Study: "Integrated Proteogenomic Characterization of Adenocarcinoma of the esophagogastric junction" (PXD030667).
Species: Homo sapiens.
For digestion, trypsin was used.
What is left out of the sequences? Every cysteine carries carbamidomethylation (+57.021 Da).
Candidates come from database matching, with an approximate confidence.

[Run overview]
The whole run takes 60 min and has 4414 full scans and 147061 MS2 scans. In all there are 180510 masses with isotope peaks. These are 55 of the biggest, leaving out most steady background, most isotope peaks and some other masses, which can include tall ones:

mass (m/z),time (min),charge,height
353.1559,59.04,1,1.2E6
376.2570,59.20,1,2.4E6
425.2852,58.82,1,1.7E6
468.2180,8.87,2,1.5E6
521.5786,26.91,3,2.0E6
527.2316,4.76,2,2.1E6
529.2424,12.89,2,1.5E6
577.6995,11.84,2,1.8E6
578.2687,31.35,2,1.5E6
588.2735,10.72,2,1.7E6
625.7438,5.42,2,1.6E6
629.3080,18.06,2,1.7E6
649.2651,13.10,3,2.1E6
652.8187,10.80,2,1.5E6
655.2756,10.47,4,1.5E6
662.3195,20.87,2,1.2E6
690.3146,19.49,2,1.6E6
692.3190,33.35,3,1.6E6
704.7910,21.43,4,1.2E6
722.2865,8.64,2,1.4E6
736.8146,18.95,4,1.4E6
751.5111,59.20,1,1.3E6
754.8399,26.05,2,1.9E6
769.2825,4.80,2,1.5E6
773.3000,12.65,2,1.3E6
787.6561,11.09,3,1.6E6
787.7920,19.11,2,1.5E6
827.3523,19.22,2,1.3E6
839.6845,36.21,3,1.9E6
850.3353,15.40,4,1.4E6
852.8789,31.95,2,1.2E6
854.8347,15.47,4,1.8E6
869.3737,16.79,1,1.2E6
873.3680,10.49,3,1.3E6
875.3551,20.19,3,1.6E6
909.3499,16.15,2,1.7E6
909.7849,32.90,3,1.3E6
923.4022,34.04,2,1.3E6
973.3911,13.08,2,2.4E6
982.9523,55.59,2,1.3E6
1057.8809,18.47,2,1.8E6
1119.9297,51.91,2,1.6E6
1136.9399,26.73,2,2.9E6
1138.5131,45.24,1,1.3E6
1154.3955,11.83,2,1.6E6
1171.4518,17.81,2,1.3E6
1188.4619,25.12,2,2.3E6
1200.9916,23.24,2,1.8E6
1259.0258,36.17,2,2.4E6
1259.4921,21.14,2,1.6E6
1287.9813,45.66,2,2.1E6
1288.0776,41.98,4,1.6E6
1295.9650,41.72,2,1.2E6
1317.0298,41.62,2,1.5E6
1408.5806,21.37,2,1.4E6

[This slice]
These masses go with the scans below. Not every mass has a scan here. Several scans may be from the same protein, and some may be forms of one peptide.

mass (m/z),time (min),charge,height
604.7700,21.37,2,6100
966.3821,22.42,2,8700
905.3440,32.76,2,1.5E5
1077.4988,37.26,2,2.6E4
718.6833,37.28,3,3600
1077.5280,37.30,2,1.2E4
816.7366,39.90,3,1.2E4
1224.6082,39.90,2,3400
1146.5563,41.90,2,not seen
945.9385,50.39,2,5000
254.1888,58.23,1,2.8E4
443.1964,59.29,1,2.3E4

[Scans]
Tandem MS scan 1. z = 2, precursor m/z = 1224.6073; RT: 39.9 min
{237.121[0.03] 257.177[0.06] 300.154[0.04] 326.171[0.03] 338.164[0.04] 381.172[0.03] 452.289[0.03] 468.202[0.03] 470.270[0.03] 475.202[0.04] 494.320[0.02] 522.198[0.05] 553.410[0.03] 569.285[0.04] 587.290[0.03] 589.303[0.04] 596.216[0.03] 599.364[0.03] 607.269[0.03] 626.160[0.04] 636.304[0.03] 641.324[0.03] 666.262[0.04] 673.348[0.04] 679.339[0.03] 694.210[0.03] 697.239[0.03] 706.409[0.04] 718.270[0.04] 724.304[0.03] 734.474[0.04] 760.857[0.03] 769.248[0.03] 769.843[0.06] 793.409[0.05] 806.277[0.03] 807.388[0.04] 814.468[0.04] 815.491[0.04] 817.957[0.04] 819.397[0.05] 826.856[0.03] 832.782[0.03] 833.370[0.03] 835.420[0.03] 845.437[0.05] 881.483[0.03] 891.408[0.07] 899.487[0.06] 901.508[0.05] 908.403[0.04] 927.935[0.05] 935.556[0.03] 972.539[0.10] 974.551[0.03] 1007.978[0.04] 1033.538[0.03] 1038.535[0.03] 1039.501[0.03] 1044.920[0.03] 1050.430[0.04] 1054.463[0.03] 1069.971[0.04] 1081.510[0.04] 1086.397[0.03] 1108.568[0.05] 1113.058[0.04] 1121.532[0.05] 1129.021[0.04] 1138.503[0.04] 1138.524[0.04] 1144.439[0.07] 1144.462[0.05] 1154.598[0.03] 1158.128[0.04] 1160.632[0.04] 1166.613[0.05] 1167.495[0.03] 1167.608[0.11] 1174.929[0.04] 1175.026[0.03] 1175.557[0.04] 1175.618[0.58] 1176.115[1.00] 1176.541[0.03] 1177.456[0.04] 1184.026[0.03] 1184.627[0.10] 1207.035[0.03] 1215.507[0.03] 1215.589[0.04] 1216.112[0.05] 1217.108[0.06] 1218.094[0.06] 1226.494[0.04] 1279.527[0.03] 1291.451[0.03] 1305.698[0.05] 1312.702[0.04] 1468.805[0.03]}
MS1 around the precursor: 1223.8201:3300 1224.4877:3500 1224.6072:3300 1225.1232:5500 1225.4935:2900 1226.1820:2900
Peak labels: 814.468 (y7); 901.508 (y8 +S); 972.539 (y9 +A); 1184.627 (y11 +PD); 1312.702 (y12 +K); 666.262 (b5); 908.403 (b7 +LE); 1167.608 (y11-NH3); 1038.535 (b9-H3PO4); 1166.613 (b10-H3PO4); 1007.978 (b18-H2O(2+)); 1129.021 (b20-NH3(2+)); 1175.618 (p-H3PO4(2+)); 1215.589 (p-H2O(2+)); 1216.112 (p-NH3(2+)); 1176.115 (p-H3PO4(2+) 13C)
Peptide candidates:
#1 RVS[Phospho]QDLEVEKPDASPTSLQLR [0.90]

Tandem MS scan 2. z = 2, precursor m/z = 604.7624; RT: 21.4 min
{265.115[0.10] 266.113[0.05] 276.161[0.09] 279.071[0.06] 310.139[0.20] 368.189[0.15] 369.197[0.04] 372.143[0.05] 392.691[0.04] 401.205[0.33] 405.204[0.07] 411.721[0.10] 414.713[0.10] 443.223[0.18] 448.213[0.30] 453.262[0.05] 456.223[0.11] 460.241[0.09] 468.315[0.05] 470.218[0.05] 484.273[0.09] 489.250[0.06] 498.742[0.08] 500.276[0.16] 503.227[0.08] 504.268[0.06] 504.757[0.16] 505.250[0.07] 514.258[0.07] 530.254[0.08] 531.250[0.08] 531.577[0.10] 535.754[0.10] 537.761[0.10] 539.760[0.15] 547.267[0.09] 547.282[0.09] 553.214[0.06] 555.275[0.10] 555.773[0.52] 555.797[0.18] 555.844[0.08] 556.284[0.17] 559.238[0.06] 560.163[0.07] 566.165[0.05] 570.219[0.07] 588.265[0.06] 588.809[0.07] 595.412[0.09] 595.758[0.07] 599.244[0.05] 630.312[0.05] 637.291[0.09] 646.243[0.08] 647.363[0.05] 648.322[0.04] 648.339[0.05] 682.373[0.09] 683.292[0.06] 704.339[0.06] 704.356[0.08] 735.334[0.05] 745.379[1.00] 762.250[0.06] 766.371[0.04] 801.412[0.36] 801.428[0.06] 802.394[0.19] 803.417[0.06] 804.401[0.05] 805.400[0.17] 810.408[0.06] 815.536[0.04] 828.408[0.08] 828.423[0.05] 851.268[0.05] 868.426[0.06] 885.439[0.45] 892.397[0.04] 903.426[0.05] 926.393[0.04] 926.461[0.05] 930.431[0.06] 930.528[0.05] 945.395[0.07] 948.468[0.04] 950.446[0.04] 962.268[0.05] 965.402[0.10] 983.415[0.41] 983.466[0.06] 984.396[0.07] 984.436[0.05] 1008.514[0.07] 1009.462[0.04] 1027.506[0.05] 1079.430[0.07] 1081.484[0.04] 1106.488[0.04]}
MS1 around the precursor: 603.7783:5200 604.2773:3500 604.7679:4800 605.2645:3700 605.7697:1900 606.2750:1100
Peak labels: 276.161 (y2 +TR); 405.204 (y3 +E); 504.268 (y4 +V); 704.356 (y6 +AE); 801.412 (y7 +P); 401.205 (y7(2+)); 930.431 (y8 +E); 1027.506 (y9 +P); 514.258 (y9(2+)); 279.071 (b2 +T[Phospho]P); 392.691 (y7-NH3(2+)); 505.250 (y9-H2O(2+)); 310.139 (b3-H3PO4); 555.773 (p-H3PO4(2+)); 595.758 (p-H2O(2+))
Peptide candidates:
#1 T[Phospho]PEPAEVETR [0.99]

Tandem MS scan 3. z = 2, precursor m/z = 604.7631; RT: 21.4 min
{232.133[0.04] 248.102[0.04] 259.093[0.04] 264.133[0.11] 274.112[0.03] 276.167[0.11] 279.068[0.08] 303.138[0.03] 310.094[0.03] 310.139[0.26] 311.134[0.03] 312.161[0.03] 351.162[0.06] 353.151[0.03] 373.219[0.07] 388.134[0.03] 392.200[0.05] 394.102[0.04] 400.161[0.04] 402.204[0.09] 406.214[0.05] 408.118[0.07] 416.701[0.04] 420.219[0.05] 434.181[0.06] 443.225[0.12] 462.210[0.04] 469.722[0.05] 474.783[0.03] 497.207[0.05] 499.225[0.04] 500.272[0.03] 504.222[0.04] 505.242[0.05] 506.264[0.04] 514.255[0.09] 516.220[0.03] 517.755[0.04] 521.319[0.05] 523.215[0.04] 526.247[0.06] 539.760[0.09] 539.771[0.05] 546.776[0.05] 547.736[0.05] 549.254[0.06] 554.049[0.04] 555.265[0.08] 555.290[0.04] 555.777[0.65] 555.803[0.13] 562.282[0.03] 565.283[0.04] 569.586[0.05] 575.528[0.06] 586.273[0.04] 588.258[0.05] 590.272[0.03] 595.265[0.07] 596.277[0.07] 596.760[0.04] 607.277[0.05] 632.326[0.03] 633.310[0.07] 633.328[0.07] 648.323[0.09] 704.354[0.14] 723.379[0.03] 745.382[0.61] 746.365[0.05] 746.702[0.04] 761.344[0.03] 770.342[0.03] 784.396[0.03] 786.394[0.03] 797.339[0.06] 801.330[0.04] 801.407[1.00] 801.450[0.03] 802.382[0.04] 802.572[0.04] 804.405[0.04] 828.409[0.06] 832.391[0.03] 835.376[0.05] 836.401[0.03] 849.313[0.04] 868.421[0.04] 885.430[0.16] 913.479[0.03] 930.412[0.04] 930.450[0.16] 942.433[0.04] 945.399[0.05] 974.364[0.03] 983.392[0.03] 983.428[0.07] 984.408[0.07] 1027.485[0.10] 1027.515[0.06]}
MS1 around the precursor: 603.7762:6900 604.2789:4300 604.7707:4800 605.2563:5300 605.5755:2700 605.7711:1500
Same precursor as scan 2 and at about the same time. Recurring here: that scan's y2, y6, y7, y8, y9 and y9(2+).
Peak labels: 276.167 (y2 +TR); 633.328 (y5 +EVE); 704.354 (y6 +A); 801.407 (y7 +P); 930.450 (y8 +E); 1027.515 (y9 +P); 514.255 (y9(2+)); 408.118 (b3 +T[Phospho]PE); 784.396 (y7-NH3); 392.200 (y7-H2O(2+)); 505.242 (y9-H2O(2+)); 310.139 (b3-H3PO4); 607.277 (b6-H3PO4); 835.376 (b8-H3PO4); 555.777 (p-H3PO4(2+)); 526.247 (internal-PAEVE)
Peptide candidates:
#1 T[Phospho]PEPAEVETR [0.99]

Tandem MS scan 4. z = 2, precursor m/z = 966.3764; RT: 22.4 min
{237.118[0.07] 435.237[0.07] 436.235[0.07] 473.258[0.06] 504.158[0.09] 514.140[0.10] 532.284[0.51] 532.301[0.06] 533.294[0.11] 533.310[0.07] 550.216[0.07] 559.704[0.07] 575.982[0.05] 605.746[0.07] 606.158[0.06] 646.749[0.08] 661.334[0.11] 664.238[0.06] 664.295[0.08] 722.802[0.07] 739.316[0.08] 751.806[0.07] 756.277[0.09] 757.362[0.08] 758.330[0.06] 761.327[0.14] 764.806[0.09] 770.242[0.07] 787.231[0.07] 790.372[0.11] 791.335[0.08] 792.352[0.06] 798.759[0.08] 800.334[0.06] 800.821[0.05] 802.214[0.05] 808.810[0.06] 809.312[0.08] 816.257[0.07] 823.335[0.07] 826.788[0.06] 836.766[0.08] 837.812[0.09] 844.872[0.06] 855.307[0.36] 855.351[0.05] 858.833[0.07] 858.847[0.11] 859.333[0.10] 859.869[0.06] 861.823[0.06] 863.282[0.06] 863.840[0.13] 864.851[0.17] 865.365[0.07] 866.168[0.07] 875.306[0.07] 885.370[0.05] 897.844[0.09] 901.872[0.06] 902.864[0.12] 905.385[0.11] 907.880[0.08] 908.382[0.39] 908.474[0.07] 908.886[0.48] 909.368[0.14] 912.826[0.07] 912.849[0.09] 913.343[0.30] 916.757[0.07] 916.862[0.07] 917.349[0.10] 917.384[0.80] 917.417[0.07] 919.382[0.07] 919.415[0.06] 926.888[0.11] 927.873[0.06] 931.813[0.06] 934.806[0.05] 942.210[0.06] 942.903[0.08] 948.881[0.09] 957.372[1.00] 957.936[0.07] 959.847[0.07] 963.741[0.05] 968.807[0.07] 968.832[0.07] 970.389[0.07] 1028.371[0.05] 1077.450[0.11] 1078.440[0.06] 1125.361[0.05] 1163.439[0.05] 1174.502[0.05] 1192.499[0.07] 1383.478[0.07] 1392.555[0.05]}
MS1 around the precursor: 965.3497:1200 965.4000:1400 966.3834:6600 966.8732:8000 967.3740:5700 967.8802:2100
Peak labels: 435.237 (y3 +PYR); 532.284 (y4 +P); 661.334 (y5 +E); 790.372 (y6 +E); 905.385 (y7 +D); 1077.450 (y9 +GD); 1192.499 (y10 +D); 808.810 (y13(2+) +KS[Phospho]E); 901.872 (y15(2+) +SV); 855.307 (b7); 1125.361 (b10-NH3); 917.384 (p-H3PO4(2+)); 957.372 (p-H2O(2+)); 809.312 (y13(2+) 13C)
Peptide candidates:
#1 ESVKS[Phospho]EDGDDEEPPYR [0.98]

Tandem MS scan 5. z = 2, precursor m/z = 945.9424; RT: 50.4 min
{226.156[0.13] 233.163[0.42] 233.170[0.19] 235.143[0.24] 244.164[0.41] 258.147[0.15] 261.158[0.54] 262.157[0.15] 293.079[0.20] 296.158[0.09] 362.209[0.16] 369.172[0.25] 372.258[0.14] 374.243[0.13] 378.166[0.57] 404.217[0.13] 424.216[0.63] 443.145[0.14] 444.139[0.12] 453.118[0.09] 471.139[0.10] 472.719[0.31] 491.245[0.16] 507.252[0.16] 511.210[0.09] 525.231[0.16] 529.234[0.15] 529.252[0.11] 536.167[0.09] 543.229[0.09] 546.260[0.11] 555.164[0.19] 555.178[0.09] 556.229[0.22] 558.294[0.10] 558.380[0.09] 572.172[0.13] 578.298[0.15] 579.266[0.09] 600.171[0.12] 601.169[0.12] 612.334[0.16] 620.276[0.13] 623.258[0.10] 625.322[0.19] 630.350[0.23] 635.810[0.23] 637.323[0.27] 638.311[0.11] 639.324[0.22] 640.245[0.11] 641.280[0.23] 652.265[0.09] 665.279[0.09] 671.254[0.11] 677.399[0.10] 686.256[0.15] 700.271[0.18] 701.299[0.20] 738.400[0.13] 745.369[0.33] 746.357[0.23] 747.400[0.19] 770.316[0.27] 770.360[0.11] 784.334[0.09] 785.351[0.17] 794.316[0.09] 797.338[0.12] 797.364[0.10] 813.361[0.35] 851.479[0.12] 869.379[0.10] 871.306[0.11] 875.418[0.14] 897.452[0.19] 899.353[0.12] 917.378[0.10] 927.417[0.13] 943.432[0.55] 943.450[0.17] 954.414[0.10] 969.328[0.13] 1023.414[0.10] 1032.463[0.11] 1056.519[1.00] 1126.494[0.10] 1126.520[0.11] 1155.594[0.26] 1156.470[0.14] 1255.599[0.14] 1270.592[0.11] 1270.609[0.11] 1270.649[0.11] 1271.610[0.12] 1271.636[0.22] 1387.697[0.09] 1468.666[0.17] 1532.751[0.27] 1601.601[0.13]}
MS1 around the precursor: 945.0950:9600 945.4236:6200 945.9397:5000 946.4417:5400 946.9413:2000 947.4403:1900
Peak labels: 244.164 (y2 +PK); 372.258 (y3 +K); 745.369 (y6 +DEE); 261.158 (b2 +FI); 424.216 (b3 +Y); 638.311 (b5 +VD); 226.156 (y2-H2O); 612.334 (y5-H2O); 943.432 (y8-H3PO4); 1056.519 (y9-H3PO4); 578.298 (y10-H3PO4(2+)); 1270.609 (y11-H3PO4); 635.810 (y11-H3PO4(2+)); 1532.751 (y13-H3PO4); 233.163 (a2); 378.166 (internal-YVD); 491.245 (internal-IYVD); 1271.610 (y11-H3PO4 13C)
Peptide candidates:
#1 FIYVDVLS[Phospho]EDEEKPK [0.99]

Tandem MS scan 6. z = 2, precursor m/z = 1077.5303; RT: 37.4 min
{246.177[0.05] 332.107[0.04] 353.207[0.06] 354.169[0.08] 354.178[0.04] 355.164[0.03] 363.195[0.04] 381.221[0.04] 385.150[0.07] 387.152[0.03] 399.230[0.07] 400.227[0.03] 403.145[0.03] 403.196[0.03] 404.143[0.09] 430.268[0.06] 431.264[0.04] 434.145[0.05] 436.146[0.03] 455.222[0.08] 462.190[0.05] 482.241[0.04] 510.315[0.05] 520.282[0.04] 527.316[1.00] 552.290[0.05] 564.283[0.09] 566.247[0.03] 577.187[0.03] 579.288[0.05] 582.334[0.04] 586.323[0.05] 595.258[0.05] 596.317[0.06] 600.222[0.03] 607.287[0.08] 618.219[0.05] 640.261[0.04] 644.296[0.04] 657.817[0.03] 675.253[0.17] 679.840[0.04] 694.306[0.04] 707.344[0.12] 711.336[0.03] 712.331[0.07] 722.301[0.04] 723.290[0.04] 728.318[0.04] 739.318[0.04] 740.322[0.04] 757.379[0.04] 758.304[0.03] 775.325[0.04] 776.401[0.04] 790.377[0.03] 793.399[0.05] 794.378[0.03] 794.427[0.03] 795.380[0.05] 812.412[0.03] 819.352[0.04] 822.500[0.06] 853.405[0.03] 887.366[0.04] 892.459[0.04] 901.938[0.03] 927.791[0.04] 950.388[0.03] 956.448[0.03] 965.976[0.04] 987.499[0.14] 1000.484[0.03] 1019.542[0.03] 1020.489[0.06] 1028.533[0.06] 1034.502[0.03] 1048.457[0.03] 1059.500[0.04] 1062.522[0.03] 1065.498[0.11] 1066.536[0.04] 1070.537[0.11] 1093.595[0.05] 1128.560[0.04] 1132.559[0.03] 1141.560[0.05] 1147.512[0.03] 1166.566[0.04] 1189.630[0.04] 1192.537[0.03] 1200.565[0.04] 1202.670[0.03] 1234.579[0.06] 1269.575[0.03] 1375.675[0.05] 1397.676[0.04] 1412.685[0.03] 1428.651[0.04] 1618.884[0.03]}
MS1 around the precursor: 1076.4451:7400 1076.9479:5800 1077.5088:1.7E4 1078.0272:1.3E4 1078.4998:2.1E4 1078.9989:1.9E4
Peak labels: 246.177 (y2 +VK); 430.268 (y4 +PS); 527.316 (y5 +P); 822.500 (y8 +PVV); 1189.630 (y11 +VTS[Phospho]); 354.178 (b3 +PQQ); 579.288 (b5 +PQ); 707.344 (b6 +Q); 956.448 (y17-NH3(2+)); 1020.489 (y18-NH3(2+)); 819.352 (b7-NH3); 1234.579 (b11-H3PO4); 1028.533 (p-H3PO4(2+)); 387.152 (internal-QEE)
Peptide candidates:
#1 PQQPQQEEVTS[Phospho]PVVPPSVK [0.45]
#2 PQQPQQEEVT[Phospho]SPVVPPSVK [0.10]
The peaks do not settle the modification site.

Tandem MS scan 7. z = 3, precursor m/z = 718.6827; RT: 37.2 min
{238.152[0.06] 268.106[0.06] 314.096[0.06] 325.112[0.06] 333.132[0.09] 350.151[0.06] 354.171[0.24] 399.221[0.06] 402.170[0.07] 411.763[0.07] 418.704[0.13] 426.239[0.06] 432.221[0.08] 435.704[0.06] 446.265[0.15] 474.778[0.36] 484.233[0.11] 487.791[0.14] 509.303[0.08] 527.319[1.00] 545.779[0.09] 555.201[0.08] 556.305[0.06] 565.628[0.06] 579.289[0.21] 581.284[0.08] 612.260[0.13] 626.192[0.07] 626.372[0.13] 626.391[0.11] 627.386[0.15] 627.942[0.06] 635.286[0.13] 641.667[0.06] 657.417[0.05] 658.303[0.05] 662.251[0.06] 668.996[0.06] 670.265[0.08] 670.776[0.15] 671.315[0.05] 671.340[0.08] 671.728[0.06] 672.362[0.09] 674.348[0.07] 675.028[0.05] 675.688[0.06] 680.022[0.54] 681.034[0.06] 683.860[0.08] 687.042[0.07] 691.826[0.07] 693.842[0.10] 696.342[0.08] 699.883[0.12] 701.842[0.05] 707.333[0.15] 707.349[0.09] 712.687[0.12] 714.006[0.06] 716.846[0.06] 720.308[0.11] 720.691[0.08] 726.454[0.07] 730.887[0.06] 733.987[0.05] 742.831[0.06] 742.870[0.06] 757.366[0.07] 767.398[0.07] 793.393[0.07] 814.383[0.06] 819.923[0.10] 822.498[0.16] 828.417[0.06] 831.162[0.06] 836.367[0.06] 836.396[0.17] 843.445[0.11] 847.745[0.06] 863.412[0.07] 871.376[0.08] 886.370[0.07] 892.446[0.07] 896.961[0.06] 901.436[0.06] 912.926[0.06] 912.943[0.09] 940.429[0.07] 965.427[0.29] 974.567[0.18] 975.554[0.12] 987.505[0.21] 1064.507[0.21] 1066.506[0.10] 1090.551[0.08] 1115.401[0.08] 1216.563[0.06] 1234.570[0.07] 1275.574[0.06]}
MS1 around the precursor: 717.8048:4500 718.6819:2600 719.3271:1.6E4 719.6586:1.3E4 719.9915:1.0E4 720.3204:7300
Peak labels: 527.319 (y5); 626.391 (y6 +V); 822.498 (y8 +PV); 411.763 (y8(2+)); 1090.551 (y10 +TS[Phospho]); 545.779 (y10(2+)); 354.171 (b3 +PQQ); 579.289 (b5 +PQ); 707.349 (b6 +Q); 836.396 (b7 +E); 965.427 (b8 +E); 1064.507 (b9 +V); 509.303 (y5-H2O); 446.265 (y9-H3PO4(2+)); 892.446 (y16-NH3(2+)); 1234.570 (b11-H3PO4); 712.687 (p-H2O(3+)); 612.260 (internal-PQQEE)
Peptide candidates:
#1 PQQPQQEEVTS[Phospho]PVVPPSVK [0.95]

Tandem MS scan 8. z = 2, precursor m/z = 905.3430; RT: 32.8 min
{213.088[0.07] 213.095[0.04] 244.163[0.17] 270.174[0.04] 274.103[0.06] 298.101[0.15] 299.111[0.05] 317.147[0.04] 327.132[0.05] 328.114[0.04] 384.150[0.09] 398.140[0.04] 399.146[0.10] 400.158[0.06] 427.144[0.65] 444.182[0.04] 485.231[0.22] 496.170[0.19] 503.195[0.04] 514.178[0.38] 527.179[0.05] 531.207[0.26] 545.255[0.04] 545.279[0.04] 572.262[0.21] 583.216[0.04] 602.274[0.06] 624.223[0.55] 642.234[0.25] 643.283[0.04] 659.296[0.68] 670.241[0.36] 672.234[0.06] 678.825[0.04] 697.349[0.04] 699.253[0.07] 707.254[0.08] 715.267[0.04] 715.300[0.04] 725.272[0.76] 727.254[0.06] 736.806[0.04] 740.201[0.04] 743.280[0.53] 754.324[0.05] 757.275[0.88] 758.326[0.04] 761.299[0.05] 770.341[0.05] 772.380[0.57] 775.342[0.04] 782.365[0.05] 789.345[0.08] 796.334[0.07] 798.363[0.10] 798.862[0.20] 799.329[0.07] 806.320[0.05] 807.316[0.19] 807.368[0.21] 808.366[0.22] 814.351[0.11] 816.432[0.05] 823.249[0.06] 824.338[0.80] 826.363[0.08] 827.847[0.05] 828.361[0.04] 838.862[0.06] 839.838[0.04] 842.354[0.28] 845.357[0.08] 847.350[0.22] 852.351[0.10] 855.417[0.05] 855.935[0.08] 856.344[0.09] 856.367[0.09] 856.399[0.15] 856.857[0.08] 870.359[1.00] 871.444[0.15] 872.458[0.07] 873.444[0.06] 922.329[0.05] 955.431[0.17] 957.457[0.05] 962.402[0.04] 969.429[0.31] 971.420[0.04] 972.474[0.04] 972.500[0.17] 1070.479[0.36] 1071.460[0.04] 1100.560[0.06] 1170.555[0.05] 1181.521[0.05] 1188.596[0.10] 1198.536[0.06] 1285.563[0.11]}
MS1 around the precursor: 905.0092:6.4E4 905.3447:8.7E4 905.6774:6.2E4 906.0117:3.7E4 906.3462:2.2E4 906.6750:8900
Peak labels: 244.163 (y2 +PK); 583.216 (y5 +GS[Phospho]D); 670.241 (y6 +S); 757.275 (y7 +S); 870.359 (y8 +L); 969.429 (y9 +V); 1070.479 (y10 +T); 1198.536 (y11 +Q); 1285.563 (y12 +S); 643.283 (y12(2+)); 740.201 (b6); 485.231 (y5-H3PO4); 572.262 (y6-H3PO4); 659.296 (y7-H3PO4); 772.380 (y8-H3PO4); 852.351 (y8-H2O); 871.444 (y9-H3PO4); 972.500 (y10-H3PO4); 1100.560 (y11-H3PO4); 1181.521 (y11-NH3); 298.101 (b3-H3PO4); 427.144 (b4-H3PO4); 514.178 (b5-H3PO4); 642.234 (b6-H3PO4); 743.280 (b7-H3PO4); 823.249 (b7-H2O); 842.354 (b8-H3PO4); 922.329 (b8-H2O); 955.431 (b9-H3PO4); 856.367 (p-H3PO4(2+)); 213.088 (internal-DP); 274.103 (internal-GES); 317.147 (internal-SQT)
Peptide candidates:
#1 [Acetyl]-S[Phospho]EGESQTVLSSGS[Phospho]DPK [0.98]

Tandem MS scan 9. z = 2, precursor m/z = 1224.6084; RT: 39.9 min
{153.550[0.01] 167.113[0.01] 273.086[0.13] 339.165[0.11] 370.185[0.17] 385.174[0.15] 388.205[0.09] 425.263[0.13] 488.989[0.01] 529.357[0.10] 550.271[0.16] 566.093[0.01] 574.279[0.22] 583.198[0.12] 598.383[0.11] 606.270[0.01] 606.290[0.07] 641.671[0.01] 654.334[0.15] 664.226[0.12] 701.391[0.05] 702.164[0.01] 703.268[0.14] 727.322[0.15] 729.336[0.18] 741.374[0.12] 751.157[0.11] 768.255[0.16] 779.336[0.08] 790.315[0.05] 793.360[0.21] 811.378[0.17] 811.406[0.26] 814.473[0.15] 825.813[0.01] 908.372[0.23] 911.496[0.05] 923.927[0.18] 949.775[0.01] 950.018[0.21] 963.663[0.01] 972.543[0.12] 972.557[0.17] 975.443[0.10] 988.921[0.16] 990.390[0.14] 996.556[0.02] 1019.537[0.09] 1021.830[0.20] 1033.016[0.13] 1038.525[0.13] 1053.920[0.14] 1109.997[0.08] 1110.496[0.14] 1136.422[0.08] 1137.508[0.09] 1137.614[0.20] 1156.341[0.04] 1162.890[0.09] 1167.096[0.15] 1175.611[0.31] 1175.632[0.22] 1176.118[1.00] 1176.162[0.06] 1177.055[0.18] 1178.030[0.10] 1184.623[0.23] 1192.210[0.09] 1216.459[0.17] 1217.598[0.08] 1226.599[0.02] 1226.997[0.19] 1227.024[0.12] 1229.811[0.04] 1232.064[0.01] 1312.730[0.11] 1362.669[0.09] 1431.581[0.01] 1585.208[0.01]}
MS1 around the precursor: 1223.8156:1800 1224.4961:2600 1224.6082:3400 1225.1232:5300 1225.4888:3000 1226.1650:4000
The same precursor as scan 1 and at about the same time. The peaks in common include scan 1's y7, y9, y11 and y12.
Peak labels: 814.473 (y7); 972.543 (y9 +AS); 1184.623 (y11 +PD); 1312.730 (y12 +K); 779.336 (b6); 908.372 (b7 +E); 1038.525 (b9-H3PO4); 1175.632 (p-H3PO4(2+))
Peptide candidates:
#1 RVS[Phospho]QDLEVEKPDASPTSLQLR [0.90]

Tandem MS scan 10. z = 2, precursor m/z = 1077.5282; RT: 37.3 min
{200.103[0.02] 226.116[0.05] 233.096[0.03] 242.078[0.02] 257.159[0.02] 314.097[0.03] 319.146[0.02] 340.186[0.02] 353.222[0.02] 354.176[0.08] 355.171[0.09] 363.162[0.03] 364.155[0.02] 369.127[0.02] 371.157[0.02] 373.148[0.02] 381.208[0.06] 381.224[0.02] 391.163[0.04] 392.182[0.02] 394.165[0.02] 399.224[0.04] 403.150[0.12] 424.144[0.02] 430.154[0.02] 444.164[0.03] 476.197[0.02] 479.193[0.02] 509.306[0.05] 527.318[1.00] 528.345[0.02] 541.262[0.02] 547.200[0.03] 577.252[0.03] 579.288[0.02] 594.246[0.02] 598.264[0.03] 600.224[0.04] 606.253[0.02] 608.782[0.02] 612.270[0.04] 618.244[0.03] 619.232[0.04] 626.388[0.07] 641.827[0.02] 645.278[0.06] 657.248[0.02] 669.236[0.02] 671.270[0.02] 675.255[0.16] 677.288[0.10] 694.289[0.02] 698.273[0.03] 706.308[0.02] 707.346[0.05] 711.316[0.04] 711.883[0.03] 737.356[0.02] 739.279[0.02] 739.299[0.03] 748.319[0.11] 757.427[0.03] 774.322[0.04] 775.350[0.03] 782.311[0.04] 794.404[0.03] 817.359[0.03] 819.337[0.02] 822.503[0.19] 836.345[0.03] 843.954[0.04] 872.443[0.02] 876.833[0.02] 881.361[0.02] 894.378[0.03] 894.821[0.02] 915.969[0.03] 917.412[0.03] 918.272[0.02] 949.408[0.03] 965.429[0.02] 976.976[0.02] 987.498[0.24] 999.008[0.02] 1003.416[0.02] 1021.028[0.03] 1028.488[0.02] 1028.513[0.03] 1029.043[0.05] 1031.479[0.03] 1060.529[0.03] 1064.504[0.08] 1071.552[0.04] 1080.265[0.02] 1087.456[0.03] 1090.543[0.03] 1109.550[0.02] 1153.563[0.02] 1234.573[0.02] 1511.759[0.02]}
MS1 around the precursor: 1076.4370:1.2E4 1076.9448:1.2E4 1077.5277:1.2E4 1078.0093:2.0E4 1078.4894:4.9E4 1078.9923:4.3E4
Same neutral mass as scan 7, in a different charge state and at about the same time. The peaks in common include that scan's b5, b6, b8, b9, y5, y6, y8 and y10.
Peak labels: 527.318 (y5); 626.388 (y6 +V); 822.503 (y8 +PV); 1090.543 (y10 +TS[Phospho]); 226.116 (b2 +PQ); 354.176 (b3 +Q); 579.288 (b5 +PQ); 707.346 (b6 +Q); 965.429 (b8 +EE); 1064.504 (b9 +V); 509.306 (y5-H2O); 915.969 (y17-H3PO4(2+)); 1234.573 (b11-H3PO4)
Peptide candidates:
#1 PQQPQQEEVTS[Phospho]PVVPPSVK [0.90]
#2 PQQPQQEEVT[Phospho]SPVVPPSVK [0.10]
The peaks do not settle the modification site.

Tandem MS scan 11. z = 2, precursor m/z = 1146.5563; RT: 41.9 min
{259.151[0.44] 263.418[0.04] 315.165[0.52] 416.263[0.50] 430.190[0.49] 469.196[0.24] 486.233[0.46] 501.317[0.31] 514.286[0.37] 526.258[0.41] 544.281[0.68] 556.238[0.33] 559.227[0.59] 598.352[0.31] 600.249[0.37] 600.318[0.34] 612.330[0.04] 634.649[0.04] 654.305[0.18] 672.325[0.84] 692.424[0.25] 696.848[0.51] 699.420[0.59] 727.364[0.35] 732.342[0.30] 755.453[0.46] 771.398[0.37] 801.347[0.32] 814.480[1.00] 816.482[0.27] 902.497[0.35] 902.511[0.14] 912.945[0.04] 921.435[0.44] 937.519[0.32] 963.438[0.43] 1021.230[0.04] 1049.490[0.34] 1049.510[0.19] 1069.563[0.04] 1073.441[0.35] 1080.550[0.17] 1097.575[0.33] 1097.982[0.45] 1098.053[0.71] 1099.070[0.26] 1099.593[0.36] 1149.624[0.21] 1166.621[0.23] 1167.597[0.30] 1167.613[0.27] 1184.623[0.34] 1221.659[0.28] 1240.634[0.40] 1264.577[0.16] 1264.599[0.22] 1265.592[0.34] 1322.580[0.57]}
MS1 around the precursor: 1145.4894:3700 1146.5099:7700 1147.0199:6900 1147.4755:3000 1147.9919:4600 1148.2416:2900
Peak labels: 416.263 (y3 +QLR); 814.480 (y7); 1264.599 (y11); 696.848 (y12(2+) +K); 315.165 (b3 +VSQ); 430.190 (b4 +D); 672.325 (b6 +LE); 771.398 (b7 +V); 699.420 (y6-H2O); 1069.563 (y10-H3PO4); 1166.621 (y11-H3PO4); 526.258 (b5-NH3); 654.305 (b6-H2O); 1097.575 (p-H3PO4(2+))
Peptide candidates:
#1 VSQDLEVEKPDAS[Phospho]PTSLQLR [0.90]

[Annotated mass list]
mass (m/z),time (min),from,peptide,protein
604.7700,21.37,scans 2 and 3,T[Phospho]PEPAEVETR,NRBP1
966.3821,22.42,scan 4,ESVKS[Phospho]EDGDDEEPPYR,SASH1
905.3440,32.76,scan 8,[Acetyl]-S[Phospho]EGESQTVLSSGS[Phospho]DPK,NRBP1
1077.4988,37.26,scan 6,PQQPQQEEVTS[Phospho]PVVPPSVK (only a guess),"NRBP1, if the peptide is right"
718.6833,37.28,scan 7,PQQPQQEEVTS[Phospho]PVVPPSVK,NRBP1
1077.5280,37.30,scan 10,PQQPQQEEVTS[Phospho]PVVPPSVK (site uncertain),NRBP1
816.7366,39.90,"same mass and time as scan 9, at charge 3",RVS[Phospho]QDLEVEKPDASPTSLQLR,SASH1
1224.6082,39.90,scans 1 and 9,RVS[Phospho]QDLEVEKPDASPTSLQLR,SASH1
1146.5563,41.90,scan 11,VSQDLEVEKPDAS[Phospho]PTSLQLR,SASH1
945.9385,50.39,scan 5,FIYVDVLS[Phospho]EDEEKPK,SASH1
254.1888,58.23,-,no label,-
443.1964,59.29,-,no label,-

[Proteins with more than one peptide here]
- Scans 1, 4, 5, 9 and 11: 4 peptides of SAM and SH3 domain-containing protein 1 (SASH1, O94885). These scans cover residues 88-108, 537-552 and 607-621 of its 1247 residues.
- Scans 2, 3, 7, 8 and 10: 3 peptides of Nuclear receptor-binding protein (NRBP1, Q9UHY1). These scans cover residues 2-17, 412-430 and 433-442 of its 535 residues. Scan 6 may belong here too.